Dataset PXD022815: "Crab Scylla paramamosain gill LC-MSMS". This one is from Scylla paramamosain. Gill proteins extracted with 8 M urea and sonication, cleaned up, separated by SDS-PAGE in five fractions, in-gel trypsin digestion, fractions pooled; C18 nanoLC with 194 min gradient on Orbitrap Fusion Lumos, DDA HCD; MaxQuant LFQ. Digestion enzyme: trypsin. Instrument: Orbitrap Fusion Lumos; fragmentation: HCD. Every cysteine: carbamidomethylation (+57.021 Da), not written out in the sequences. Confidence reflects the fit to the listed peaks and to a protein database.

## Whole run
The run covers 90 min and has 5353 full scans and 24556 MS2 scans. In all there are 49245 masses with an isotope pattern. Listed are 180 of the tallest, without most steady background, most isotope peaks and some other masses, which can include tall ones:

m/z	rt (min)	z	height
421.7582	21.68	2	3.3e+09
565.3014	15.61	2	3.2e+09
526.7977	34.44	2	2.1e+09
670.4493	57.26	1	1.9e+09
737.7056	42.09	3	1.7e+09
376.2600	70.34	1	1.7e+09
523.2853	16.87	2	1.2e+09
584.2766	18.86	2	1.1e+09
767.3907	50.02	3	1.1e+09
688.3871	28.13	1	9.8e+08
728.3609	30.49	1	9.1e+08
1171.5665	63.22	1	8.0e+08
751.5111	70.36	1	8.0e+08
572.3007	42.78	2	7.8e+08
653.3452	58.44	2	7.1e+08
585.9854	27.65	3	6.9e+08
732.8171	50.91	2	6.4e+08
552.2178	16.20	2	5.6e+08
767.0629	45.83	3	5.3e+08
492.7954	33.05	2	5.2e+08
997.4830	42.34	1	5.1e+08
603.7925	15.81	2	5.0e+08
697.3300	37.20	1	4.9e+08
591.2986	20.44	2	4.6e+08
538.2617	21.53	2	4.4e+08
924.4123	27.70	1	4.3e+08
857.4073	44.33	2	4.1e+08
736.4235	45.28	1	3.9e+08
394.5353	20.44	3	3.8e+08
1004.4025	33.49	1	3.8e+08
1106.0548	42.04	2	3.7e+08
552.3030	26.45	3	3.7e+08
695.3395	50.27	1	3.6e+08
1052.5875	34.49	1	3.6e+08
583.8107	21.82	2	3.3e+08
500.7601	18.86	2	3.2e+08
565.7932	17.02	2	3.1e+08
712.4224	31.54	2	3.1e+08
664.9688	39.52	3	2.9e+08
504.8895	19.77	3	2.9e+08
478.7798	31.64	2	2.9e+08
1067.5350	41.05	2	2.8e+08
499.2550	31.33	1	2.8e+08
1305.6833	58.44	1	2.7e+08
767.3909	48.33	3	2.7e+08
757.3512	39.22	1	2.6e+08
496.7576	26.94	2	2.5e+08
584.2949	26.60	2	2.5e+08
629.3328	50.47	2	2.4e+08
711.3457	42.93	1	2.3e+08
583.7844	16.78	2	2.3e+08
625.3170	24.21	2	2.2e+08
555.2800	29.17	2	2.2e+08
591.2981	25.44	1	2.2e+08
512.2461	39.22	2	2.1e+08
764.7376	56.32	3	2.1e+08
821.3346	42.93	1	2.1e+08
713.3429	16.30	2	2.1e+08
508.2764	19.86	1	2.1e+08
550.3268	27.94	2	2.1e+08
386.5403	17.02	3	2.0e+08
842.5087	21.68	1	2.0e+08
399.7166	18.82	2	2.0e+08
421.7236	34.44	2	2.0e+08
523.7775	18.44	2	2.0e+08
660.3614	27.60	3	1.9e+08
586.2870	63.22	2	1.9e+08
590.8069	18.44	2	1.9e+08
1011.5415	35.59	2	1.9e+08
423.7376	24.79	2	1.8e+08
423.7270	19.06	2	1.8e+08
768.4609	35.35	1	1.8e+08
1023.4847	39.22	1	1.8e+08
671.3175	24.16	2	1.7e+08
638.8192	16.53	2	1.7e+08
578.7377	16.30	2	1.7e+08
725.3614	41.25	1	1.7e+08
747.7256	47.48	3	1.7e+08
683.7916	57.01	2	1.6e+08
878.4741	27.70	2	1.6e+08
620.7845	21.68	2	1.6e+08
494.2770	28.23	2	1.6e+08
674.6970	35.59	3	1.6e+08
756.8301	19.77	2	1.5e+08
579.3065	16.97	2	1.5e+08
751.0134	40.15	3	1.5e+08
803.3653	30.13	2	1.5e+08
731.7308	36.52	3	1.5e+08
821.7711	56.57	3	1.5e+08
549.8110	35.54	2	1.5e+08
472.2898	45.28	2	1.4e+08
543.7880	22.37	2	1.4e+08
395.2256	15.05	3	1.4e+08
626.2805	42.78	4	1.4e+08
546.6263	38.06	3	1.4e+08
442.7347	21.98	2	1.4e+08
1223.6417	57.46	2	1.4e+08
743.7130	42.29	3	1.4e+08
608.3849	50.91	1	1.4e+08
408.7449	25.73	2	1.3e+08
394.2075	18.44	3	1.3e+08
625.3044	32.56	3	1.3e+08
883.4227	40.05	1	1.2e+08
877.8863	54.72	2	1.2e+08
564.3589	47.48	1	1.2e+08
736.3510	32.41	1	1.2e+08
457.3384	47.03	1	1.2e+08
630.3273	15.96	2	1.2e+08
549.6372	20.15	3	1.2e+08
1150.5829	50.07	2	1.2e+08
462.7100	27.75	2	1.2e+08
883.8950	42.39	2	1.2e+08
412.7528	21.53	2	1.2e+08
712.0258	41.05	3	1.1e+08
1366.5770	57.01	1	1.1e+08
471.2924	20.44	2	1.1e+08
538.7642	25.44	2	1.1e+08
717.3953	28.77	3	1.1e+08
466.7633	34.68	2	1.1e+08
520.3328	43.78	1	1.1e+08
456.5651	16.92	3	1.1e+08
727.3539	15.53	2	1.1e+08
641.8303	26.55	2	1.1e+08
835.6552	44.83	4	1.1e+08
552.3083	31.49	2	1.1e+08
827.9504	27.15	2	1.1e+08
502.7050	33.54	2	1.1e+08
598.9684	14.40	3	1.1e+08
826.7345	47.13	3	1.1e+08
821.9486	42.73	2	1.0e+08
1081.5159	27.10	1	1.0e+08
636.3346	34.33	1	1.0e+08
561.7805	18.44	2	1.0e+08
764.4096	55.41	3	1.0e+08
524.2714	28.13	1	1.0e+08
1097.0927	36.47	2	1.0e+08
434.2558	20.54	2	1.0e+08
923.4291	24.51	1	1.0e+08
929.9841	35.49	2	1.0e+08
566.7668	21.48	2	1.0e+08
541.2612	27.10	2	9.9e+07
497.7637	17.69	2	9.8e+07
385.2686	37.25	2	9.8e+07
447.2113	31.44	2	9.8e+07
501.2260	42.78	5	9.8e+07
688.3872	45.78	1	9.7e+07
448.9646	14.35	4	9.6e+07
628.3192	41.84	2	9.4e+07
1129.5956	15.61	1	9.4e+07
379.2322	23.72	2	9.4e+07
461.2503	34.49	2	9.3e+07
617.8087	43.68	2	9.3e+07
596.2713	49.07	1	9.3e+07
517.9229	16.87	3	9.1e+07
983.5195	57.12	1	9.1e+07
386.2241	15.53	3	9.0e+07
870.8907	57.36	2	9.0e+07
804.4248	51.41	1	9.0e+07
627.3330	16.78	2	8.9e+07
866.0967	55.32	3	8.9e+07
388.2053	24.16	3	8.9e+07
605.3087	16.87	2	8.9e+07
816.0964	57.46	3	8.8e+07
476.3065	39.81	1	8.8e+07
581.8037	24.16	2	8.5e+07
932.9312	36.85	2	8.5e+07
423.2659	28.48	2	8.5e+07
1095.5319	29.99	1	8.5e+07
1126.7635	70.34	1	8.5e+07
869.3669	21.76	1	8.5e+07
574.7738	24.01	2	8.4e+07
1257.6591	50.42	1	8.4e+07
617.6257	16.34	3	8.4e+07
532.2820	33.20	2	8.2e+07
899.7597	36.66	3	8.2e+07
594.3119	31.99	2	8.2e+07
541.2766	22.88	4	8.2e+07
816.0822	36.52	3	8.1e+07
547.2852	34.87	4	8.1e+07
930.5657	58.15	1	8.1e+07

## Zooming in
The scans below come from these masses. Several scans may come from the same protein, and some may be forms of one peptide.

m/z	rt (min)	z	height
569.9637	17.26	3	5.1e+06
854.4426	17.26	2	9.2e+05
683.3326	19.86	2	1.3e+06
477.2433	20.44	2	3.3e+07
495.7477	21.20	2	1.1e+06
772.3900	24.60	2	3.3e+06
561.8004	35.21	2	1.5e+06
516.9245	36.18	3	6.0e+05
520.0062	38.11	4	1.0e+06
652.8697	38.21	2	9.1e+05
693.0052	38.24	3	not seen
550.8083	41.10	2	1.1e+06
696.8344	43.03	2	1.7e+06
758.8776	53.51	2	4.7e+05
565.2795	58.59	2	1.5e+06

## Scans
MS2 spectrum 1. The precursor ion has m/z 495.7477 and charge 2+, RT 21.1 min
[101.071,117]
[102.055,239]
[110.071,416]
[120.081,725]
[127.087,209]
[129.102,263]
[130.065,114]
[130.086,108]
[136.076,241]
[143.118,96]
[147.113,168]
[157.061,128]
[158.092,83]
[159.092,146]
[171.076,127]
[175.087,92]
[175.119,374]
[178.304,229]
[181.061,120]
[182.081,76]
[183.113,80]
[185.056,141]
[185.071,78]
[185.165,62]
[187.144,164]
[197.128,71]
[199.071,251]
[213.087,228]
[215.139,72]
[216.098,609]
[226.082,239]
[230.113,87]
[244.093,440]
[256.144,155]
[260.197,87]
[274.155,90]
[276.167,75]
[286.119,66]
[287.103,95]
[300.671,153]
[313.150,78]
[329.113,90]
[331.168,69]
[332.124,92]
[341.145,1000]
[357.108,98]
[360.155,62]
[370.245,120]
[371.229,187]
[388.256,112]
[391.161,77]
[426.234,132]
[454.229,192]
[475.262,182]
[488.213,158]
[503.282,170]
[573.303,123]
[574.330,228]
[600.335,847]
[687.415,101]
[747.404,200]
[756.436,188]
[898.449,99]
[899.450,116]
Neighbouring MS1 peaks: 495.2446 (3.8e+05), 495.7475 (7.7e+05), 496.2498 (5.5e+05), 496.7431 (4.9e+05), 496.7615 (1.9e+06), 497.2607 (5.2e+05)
Sequences that fit:
1. NEFPDQIK: firm
Source protein: Ras-related protein Rab-7a (O3P69_004195, A0AAW0UFJ4)
Fragment matches:
- 341.145: internal PDQ
- 600.335: y5
- 120.081: imm F
- 216.098: a2
- 244.093: b2
- 129.102: y1-H2O
- 226.082: b2-H2O
- 102.055: imm E
- 747.404: y6
- 454.229: internal PDQI
- 371.229: y3-NH3
- 503.282: y4
- 147.113: y1
- 488.213: b4
- 300.671: y5++
- 370.245: y3-H2O
- 101.071: imm Q
- 388.256: y3
- 130.086: y1-NH3
- 260.197: y2
- 391.161: b3
- 360.155: internal FPD

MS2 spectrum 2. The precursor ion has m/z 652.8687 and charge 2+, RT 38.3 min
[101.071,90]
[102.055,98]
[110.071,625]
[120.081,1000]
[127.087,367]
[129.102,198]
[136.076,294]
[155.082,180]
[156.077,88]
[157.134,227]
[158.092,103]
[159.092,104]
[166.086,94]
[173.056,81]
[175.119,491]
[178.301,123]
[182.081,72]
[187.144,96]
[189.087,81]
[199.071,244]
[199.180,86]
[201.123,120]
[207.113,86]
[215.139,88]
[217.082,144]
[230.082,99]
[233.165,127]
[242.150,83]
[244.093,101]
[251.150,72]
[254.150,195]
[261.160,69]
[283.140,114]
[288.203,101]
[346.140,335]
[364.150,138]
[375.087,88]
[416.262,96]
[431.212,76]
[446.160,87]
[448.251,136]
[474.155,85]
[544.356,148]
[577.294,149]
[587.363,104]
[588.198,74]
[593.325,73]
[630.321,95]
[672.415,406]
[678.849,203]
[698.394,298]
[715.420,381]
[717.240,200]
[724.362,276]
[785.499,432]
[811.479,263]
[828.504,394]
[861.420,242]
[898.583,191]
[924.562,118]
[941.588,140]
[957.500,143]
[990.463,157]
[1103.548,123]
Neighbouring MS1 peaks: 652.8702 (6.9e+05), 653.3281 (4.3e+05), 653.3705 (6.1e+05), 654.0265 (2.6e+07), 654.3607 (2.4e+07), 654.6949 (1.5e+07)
Sequences that fit:
1. ESFLIQK(+43.01)QLR: good
Source protein: Prostaglandin reductase 1 (O3P69_013575, A0AAW0SNL2)
Fragment matches:
- 120.081: imm F
- 175.119: y1
- 828.504: y6
- 715.420: y5
- 346.140: b3-H2O
- 698.394: y5-NH3
- 811.479: y6-NH3
- 199.071: b2-H2O
- 217.082: b2
- 941.588: y7
- 364.150: b3
- 924.562: y7-NH3
- 587.363: y4
- 158.092: y1-NH3
- 288.203: y2
- 102.055: a1
- 416.262: y3
- 101.071: imm Q
- 189.087: a2

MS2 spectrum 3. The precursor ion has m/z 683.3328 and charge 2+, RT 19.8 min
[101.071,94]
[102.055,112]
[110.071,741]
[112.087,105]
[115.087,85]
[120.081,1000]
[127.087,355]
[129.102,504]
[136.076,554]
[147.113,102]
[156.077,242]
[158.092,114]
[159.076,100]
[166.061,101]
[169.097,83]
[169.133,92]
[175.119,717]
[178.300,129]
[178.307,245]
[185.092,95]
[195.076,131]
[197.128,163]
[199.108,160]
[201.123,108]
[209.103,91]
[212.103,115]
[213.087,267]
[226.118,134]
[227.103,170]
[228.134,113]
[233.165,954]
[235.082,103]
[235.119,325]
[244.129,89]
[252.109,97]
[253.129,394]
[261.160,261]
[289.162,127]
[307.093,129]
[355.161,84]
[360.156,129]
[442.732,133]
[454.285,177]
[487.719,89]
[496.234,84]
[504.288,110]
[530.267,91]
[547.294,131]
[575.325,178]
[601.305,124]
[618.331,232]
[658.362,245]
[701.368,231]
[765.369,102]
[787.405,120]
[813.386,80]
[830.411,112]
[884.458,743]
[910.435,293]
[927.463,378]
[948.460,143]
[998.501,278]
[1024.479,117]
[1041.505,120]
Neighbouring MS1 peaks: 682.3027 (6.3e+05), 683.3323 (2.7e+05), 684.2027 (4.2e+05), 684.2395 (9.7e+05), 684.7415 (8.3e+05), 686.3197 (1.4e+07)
Sequences that fit:
1. FINPEM(+15.99)ASK(+43.01)NR: good
Source protein: RRM domain-containing protein (O3P69_016316, A0AAW0TDN0)
Fragment matches:
- 120.081: imm F
- 233.165: a2
- 175.119: y1
- 927.463: y8-CH4SO
- 261.160: b2
- 618.331: y5
- 701.368: y6-CH4SO
- 547.294: y4
- 289.162: y2
- 1041.505: y9-CH4SO
- 158.092: y1-NH3
- 830.411: y7-CH4SO
- 102.055: imm E
- 112.087: imm R-NH3
- 765.369: y6
- 530.267: y4-NH3
- 487.719: y8-NH3++
- 496.234: y8++

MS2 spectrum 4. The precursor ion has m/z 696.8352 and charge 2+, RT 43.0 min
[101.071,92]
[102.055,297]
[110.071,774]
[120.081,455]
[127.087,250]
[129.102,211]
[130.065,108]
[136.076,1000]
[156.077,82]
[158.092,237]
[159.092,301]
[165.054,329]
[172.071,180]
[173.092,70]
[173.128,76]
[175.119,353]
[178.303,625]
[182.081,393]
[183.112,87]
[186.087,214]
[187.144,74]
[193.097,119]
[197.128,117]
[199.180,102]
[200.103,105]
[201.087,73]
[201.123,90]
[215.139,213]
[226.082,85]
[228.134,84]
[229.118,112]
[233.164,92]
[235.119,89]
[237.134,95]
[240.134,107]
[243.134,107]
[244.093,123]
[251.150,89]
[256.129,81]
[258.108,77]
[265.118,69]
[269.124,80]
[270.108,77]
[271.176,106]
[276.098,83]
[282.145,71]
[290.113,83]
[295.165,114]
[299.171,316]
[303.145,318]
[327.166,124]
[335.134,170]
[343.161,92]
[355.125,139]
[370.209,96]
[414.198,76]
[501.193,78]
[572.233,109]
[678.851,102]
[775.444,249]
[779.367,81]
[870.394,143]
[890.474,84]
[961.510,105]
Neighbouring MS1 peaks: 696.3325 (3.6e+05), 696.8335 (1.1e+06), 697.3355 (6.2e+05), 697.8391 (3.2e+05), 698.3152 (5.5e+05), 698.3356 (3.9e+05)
Sequences that fit:
1. NALAQENEVELY: firm
Source protein: Ras-related protein Rab-7a (O3P69_004195, A0AAW0UFJ4)
Fragment matches:
- 136.076: imm Y
- 182.081: y1
- 299.171: b3
- 102.055: imm E
- 158.092: a2
- 186.087: b2
- 870.394: b8
- 295.165: y2
- 271.176: a3
- 370.209: b4
- 343.161: internal NEV
- 101.071: imm Q
- 501.193: internal QENE
- 282.145: b3-NH3

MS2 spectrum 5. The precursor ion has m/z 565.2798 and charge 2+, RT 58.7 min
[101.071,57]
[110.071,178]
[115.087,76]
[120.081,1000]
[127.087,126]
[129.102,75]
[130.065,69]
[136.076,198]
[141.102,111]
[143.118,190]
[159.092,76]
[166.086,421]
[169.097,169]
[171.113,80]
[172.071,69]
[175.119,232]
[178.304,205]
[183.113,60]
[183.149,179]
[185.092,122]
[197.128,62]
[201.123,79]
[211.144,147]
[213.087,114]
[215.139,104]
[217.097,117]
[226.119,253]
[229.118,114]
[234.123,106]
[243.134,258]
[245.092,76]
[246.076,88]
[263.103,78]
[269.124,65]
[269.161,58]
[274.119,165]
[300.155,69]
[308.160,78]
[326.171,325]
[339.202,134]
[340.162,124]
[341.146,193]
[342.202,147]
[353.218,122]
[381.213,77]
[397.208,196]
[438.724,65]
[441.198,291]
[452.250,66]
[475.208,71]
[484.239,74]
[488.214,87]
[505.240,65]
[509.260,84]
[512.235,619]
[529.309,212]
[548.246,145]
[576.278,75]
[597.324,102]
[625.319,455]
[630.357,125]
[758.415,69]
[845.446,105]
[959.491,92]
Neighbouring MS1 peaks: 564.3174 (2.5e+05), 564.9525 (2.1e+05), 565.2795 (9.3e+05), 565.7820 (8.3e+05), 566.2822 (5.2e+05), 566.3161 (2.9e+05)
Sequences that fit:
1. DPLDALPAGNF: firm
Source protein: Elongation factor 1-gamma (O3P69_004914, A0AAW0UEW4)
Fragment matches:
- 120.081: imm F
- 512.235: b5
- 625.319: b6
- 166.086: y1
- 326.171: b3
- 441.198: b4
- 226.119: internal PAG
- 397.208: internal PLDA
- 339.202: internal LPAG
- 340.162: internal PAGN
- 185.092: a2
- 353.218: internal ALPA
- 213.087: b2
- 597.324: a6
- 488.214: y5-NH3
- 263.103: y2-NH3
- 308.160: b3-H2O
- 484.239: a5
- 300.155: internal LDA
- 505.240: y5

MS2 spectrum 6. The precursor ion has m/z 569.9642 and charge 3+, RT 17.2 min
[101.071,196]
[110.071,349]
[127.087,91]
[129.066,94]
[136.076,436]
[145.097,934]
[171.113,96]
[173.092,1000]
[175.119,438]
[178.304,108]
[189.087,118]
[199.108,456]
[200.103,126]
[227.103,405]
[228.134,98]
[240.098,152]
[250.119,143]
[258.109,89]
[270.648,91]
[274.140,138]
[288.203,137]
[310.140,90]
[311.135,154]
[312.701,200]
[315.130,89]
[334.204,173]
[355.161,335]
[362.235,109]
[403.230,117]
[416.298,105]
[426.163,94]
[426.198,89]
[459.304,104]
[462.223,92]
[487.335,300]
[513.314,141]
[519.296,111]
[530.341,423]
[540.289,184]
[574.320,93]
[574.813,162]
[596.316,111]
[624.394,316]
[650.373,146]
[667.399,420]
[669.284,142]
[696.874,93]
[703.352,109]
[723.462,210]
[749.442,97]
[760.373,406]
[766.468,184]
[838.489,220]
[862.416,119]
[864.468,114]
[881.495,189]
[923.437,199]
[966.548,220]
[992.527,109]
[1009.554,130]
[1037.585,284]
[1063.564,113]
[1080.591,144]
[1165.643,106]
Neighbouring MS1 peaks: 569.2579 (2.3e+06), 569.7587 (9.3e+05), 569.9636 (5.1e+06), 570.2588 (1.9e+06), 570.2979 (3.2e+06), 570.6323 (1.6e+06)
Sequences that fit: unidentified

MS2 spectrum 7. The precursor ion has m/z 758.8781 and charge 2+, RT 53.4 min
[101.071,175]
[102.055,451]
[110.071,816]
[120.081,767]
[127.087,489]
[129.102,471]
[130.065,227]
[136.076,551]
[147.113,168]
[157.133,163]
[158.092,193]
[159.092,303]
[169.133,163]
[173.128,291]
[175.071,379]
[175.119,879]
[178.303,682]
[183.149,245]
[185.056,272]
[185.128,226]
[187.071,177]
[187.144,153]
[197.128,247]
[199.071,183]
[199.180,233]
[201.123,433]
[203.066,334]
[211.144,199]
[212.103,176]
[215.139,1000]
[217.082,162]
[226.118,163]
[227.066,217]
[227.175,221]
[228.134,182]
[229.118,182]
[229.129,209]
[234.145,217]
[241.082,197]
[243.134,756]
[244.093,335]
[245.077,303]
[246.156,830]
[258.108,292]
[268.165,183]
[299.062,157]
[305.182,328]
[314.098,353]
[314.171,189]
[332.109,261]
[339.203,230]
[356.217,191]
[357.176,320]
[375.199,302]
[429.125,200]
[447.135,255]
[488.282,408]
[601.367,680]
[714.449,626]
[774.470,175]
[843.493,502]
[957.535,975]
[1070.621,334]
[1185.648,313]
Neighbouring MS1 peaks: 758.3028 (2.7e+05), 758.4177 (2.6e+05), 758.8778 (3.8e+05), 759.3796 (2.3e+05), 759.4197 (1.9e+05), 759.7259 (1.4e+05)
Sequences that fit:
1. DSEDLNEILLEAR: firm
Source protein: CHK kinase-like domain-containing protein (O3P69_006669, A0AAW0U2F0)
Fragment matches:
- 957.535: y8
- 175.119: y1
- 246.156: y2
- 601.367: y5
- 714.449: y6
- 843.493: y7
- 102.055: imm E
- 488.282: y4
- 175.071: a2
- 314.098: b3-H2O
- 203.066: b2
- 1070.621: y9
- 357.176: internal LNE
- 1185.648: y10
- 375.199: y3
- 185.056: b2-H2O
- 332.109: b3
- 447.135: b4
- 229.129: y2-NH3
- 429.125: b4-H2O
- 158.092: y1-NH3
- 356.217: internal EIL
- 314.171: internal LEA

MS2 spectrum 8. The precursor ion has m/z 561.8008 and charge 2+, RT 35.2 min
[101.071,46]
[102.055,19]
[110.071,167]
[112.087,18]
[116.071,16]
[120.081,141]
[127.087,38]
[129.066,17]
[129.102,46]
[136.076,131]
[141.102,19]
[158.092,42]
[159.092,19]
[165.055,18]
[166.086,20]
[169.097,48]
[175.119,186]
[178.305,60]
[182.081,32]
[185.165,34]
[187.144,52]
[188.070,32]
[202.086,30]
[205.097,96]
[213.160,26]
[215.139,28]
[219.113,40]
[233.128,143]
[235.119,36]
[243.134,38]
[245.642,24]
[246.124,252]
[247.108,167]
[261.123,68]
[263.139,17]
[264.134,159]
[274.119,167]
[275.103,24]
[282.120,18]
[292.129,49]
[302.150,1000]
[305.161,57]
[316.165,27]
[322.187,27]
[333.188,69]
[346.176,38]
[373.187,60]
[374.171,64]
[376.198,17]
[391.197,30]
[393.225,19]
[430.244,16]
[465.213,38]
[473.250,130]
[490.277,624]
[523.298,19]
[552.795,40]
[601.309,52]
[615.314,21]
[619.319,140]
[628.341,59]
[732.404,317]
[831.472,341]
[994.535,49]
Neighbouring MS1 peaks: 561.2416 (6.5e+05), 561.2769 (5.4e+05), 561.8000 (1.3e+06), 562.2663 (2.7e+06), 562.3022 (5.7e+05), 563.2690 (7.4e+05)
Sequences that fit:
1. QYVLEPAFR: firm
Source protein: Elongation factor 1-gamma (O3P69_004914, A0AAW0UEW4)
Fragment matches:
- 490.277: y4
- 831.472: y7
- 732.404: y6
- 175.119: y1
- 274.119: b2-H2O
- 264.134: a2
- 120.081: imm F
- 619.319: y5
- 136.076: imm Y
- 473.250: y4-NH3
- 374.171: b3-NH3
- 373.187: b3-H2O
- 305.161: y2-NH3
- 601.309: y5-H2O
- 292.129: b2
- 994.535: y8
- 169.097: internal PA
- 101.071: a1
- 158.092: y1-NH3
- 552.795: parent-H2O++
- 219.113: internal AF
- 243.134: internal LE
- 185.165: internal VL-CO
- 391.197: b3
- 215.139: internal LE-CO
- 322.187: y2
- 316.165: internal PAF
- 213.160: internal VL
- 275.103: b2-NH3
- 245.642: y4++
- 615.314: b5-H2O
- 102.055: imm E
- 393.225: y3
- 141.102: internal PA-CO
- 112.087: imm R-NH3
- 376.198: y3-NH3
- 263.139: internal YV

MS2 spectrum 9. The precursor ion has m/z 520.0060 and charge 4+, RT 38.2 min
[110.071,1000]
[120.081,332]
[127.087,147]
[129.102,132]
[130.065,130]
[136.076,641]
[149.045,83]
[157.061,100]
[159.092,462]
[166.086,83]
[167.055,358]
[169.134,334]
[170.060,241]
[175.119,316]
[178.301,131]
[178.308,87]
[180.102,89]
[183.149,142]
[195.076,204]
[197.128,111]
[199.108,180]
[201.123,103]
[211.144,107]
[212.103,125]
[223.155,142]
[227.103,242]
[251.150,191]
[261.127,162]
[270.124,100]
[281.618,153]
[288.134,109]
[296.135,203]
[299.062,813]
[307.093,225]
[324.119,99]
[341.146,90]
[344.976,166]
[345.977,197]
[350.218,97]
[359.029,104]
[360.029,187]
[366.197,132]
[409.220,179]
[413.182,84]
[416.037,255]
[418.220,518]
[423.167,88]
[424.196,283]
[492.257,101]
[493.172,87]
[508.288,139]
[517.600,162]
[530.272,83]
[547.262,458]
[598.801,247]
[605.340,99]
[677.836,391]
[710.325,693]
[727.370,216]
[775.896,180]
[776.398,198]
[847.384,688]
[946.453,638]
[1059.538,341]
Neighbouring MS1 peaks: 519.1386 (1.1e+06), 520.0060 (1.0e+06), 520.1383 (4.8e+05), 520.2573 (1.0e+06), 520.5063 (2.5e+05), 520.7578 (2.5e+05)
Sequences that fit:
1. NPEWPVGTHLVHYEGWR: firm
Source protein: Prostaglandin reductase 1 (O3P69_013575, A0AAW0SNL2)
Fragment matches:
- 110.071: imm H
- 710.325: y5
- 847.384: y6
- 136.076: imm Y
- 946.453: y7
- 418.220: y3
- 159.092: imm W
- 547.262: y4
- 677.836: y11++
- 1059.538: y8
- 169.134: internal PV-CO
- 175.119: y1
- 424.196: y6++
- 598.801: y9++
- 227.103: internal PE
- 727.370: y12++
- 195.076: b2-NH3
- 296.135: internal GTH
- 776.398: y13++ isotope
- 251.150: internal HL
- 199.108: internal PE-CO
- 775.896: y13++
- 409.220: internal GTHL
- 517.600: y13+++
- 223.155: internal HL-CO
- 212.103: b2
- 197.128: internal PV
- 492.257: internal PVGTH
- 324.119: b3-NH3
- 605.340: internal PVGTHL
- 350.218: internal HLV
- 341.146: b3
- 413.182: internal PEW
- 530.272: y8++

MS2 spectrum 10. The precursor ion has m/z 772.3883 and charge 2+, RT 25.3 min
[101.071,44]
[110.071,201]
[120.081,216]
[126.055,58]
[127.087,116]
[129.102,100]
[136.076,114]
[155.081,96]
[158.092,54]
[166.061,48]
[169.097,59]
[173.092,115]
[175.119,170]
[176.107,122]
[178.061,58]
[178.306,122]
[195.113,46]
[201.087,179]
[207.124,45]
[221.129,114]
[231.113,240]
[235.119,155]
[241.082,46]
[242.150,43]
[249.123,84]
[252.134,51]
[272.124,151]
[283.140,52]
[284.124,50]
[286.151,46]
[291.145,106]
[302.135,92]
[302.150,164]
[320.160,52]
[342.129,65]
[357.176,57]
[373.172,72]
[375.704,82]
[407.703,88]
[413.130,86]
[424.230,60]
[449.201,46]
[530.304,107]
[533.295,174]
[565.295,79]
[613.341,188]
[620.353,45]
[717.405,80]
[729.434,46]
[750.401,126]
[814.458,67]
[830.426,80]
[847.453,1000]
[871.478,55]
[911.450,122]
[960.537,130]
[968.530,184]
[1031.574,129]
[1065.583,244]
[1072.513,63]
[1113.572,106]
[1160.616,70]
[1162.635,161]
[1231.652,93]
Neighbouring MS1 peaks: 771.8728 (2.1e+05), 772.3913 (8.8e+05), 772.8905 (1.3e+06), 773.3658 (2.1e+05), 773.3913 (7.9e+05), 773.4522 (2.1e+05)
Sequences that fit:
1. FTAEALPHM(+15.99)ANLGR: firm
Source protein: Prostaglandin reductase 1 (O3P69_013575, A0AAW0SNL2)
Fragment matches:
- 847.453: y8-CH4SO
- 231.113: b2-H2O
- 120.081: imm F
- 110.071: imm H
- 613.341: y6-CH4SO
- 175.119: y1
- 302.150: b3-H2O
- 272.124: internal AEA
- 960.537: y9-CH4SO
- 1031.574: y10-CH4SO
- 750.401: y7-CH4SO
- 911.450: y8
- 221.129: a2
- 530.304: y5
- 1231.652: y12-CH4SO
- 302.135: internal TAE
- 407.703: y7++
- 249.123: b2
- 375.704: y7-CH4SO++
- 373.172: internal TAEA
- 1160.616: y11-CH4SO
- 158.092: y1-NH3
- 320.160: b3
- 284.124: internal TAE-H2O
- 449.201: b4

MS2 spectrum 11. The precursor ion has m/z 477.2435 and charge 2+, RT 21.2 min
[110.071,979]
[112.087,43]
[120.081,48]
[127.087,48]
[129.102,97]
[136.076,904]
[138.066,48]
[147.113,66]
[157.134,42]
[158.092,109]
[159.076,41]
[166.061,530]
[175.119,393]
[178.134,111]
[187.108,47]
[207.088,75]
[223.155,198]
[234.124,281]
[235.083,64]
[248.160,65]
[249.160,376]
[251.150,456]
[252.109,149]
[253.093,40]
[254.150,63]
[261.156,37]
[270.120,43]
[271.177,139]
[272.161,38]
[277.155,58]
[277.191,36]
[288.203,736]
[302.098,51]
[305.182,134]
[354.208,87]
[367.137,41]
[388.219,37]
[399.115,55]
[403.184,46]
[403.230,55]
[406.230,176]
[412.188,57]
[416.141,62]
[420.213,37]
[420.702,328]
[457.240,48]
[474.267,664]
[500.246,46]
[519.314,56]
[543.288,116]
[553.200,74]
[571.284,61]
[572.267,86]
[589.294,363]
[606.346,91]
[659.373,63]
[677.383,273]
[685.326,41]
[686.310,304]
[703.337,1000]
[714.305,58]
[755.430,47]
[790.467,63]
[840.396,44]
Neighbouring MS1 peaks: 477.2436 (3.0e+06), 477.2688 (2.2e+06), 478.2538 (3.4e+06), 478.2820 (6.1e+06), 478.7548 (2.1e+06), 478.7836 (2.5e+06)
Sequences that fit:
1. HLDDQGLR: tentative
2. LHDDQGLR: speculative
Source protein: Uncharacterized protein (O3P69_014456, A0AAW0TC07), if the peptide is right
Fragment matches under the best match:
- 703.337: y6
- 110.071: imm H
- 288.203: y2
- 251.150: b2
- 175.119: y1
- 686.310: y6-NH3
- 223.155: a2
- 271.177: y2-NH3
- 158.092: y1-NH3
- 416.141: internal DDQG
- 571.284: y5-NH3
- 112.087: imm R-NH3
- 685.326: y6-H2O
Probable second peptide in the scan: YLASLTGTK/2 at m/z 477.27, with y1 147.113, y2 248.160, b2 277.155, y3 305.182, y4 406.230, y5 519.314, y6 606.346, y7 677.383, y8 790.467

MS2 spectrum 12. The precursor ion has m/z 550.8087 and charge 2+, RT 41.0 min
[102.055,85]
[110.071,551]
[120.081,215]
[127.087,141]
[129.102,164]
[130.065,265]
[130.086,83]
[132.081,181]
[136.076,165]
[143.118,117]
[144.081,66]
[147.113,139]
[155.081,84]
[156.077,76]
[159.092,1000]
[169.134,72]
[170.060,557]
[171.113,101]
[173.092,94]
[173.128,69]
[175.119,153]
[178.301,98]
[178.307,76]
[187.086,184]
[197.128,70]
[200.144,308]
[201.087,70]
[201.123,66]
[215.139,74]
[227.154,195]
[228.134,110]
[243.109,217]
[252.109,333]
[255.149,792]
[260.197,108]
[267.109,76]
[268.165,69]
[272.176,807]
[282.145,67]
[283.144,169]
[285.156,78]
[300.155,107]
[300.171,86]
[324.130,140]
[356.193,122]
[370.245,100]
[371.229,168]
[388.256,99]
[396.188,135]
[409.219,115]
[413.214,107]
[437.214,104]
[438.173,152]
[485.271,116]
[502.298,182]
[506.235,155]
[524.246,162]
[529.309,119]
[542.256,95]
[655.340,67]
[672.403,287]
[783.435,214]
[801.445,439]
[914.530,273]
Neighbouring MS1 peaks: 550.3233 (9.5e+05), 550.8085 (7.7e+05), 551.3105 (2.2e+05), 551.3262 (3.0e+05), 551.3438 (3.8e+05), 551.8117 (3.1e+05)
Sequences that fit:
1. WLEGLNQLK: firm
Source protein: Prostaglandin reductase 1 (O3P69_013575, A0AAW0SNL2)
Fragment matches:
- 159.092: imm W
- 272.176: a2
- 801.445: y7
- 672.403: y6
- 914.530: y8
- 783.435: y7-H2O
- 502.298: y4
- 371.229: y3-NH3
- 129.102: y1-H2O
- 147.113: y1
- 356.193: internal LNQ
- 485.271: y4-NH3
- 260.197: y2
- 413.214: internal GLNQ
- 300.155: internal LEG
- 370.245: y3-H2O
- 388.256: y3
- 300.171: b2
- 102.055: imm E
- 130.086: y1-NH3
- 285.156: internal GLN
- 282.145: internal LEG-H2O

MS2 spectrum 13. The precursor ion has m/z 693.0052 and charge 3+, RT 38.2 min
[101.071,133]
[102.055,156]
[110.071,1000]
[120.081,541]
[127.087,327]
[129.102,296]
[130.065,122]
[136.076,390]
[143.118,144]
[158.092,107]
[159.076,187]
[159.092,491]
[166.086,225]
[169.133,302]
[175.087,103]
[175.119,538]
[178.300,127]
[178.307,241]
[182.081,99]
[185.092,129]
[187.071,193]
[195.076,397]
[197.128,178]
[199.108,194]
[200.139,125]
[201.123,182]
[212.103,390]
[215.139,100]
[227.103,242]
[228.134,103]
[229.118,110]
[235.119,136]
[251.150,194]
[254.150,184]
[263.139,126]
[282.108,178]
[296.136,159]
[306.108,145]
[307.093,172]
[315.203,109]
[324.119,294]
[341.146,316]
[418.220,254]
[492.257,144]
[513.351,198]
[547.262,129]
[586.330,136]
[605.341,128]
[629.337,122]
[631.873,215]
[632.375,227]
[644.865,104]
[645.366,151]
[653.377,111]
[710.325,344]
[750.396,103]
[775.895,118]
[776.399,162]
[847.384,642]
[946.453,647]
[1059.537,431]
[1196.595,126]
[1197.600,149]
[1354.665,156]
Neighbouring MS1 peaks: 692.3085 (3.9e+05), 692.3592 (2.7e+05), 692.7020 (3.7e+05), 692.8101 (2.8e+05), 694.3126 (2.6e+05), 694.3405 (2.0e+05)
Same neutral mass as scan 9, in a different charge state and at about the same time. Recurring here: scan 9's y1, y3, y4, y5, y6, y7, y8 and y13++.
Sequences that fit:
1. NPEWPVGTHLVHYEGWR: firm
Source protein: Prostaglandin reductase 1 (O3P69_013575, A0AAW0SNL2)
Fragment matches:
- 110.071: imm H
- 946.453: y7
- 847.384: y6
- 175.119: y1
- 159.092: imm W
- 1059.537: y8
- 195.076: b2-NH3
- 136.076: imm Y
- 212.103: b2
- 710.325: y5
- 341.146: b3
- 169.133: internal PV-CO
- 324.119: b3-NH3
- 418.220: y3
- 227.103: internal PE
- 251.150: internal HL
- 199.108: internal PE-CO
- 187.071: internal EG
- 159.076: internal GT
- 254.150: internal PVG
- 197.128: internal PV
- 776.399: y13++ isotope
- 296.136: internal GTH
- 1354.665: y11
- 102.055: imm E
- 1197.600: y9 isotope
- 492.257: internal PVGTH
- 547.262: y4
- 605.341: internal PVGTHL
- 1196.595: y9
- 775.895: y13++
- 158.092: y1-NH3

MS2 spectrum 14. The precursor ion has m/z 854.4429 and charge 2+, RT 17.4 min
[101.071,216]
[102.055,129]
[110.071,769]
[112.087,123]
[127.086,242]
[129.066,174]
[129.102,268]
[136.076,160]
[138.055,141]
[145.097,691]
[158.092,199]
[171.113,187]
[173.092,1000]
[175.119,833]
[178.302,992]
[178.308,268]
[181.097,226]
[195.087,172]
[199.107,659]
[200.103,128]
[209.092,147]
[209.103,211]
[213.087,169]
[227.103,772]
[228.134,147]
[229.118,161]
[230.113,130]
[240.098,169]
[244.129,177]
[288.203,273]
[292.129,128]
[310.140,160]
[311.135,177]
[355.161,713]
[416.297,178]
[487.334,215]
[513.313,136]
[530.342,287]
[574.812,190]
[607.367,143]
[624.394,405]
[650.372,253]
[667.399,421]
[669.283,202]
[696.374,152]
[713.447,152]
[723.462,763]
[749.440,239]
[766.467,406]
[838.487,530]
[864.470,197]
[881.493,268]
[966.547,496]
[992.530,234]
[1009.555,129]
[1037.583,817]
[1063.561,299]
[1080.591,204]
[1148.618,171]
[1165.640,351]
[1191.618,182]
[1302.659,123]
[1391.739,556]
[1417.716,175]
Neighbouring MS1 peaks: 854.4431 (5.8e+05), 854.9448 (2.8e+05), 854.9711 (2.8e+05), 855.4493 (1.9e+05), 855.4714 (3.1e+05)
Sequences that fit: no peptide assigned

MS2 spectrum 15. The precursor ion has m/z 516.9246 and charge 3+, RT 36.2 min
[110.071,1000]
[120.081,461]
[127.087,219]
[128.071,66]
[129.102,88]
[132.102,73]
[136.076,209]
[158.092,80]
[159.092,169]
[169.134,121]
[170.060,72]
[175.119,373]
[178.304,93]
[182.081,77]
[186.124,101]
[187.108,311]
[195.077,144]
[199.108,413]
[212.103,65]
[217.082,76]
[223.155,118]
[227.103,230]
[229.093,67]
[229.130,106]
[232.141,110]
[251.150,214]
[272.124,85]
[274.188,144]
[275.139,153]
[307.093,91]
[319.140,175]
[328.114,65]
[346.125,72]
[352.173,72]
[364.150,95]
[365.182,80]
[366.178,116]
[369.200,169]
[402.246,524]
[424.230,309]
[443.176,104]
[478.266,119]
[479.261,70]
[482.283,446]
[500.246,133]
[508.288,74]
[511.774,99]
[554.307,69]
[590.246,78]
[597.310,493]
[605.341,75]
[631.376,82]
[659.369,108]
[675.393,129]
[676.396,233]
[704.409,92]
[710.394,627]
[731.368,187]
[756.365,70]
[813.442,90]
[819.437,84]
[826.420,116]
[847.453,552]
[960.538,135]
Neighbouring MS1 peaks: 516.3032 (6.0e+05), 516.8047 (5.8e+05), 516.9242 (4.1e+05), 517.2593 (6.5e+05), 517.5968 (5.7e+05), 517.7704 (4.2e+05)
Compared with scan 13, this peptide measures about 528.24 Da lighter. Shared peaks include scan 13's b2. Moved by the same mass, divided by the ion's charge: that scan's y5 to 182.081 (y1 here), y6 to 319.140 (y2 here), y11 to 826.420 (y7 here), y13++ to 511.774 (y9++ here).
Sequences that fit:
1. NPEWPVGTHLVHY: fair
Source protein: Prostaglandin reductase 1 (O3P69_013575, A0AAW0SNL2), if the peptide is right
Fragment matches:
- 110.071: imm H
- 136.076: imm Y
- 319.140: y2
- 159.092: imm W
- 195.077: b2-NH3
- 826.420: y7
- 511.774: y9++
- 182.081: y1
- 212.103: b2

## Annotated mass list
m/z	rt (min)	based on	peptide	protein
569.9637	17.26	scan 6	unlabelled	-
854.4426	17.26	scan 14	unlabelled	-
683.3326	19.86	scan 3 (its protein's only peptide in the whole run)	FINPEM(+15.99)ASK(+43.01)NR	RRM domain-containing protein (A0AAW0TDN0) (rests on one peptide)
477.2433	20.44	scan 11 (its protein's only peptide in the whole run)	HLDDQGLR (uncertain)	Uncharacterized protein (A0AAW0TC07), if the peptide is right (rests on one peptide)
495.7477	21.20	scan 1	NEFPDQIK	Ras-related protein Rab-7a (A0AAW0UFJ4)
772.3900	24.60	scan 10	FTAEALPHM(+15.99)ANLGR	Prostaglandin reductase 1 (A0AAW0SNL2)
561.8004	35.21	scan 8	QYVLEPAFR	Elongation factor 1-gamma (A0AAW0UEW4)
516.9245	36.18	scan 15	NPEWPVGTHLVHY (uncertain)	Prostaglandin reductase 1 (A0AAW0SNL2), if the peptide is right
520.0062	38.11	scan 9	NPEWPVGTHLVHYEGWR	Prostaglandin reductase 1 (A0AAW0SNL2)
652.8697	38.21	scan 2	ESFLIQK(+43.01)QLR	Prostaglandin reductase 1 (A0AAW0SNL2)
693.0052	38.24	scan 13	NPEWPVGTHLVHYEGWR	Prostaglandin reductase 1 (A0AAW0SNL2)
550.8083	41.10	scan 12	WLEGLNQLK	Prostaglandin reductase 1 (A0AAW0SNL2)
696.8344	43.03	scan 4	NALAQENEVELY	Ras-related protein Rab-7a (A0AAW0UFJ4)
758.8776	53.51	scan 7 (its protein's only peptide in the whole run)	DSEDLNEILLEAR	CHK kinase-like domain-containing protein (A0AAW0U2F0) (rests on one peptide)
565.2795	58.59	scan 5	DPLDALPAGNF	Elongation factor 1-gamma (A0AAW0UEW4)

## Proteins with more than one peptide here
- Scans 1 and 4: 2 peptides of Ras-related protein Rab-7a (O3P69_004195, A0AAW0UFJ4). These scans cover residues 172-191 of its 205 residues.
- Scans 2, 9, 10, 12 and 13: 4 peptides of Prostaglandin reductase 1 (O3P69_013575, A0AAW0SNL2). These scans cover residues 76-92, 226-239, 265-274 and 287-295 of its 336 residues. Scan 15 may belong here too.
- Scans 5 and 8: 2 peptides of Elongation factor 1-gamma (O3P69_004914, A0AAW0UEW4). These scans cover residues 171-179 and 270-280 of its 427 residues.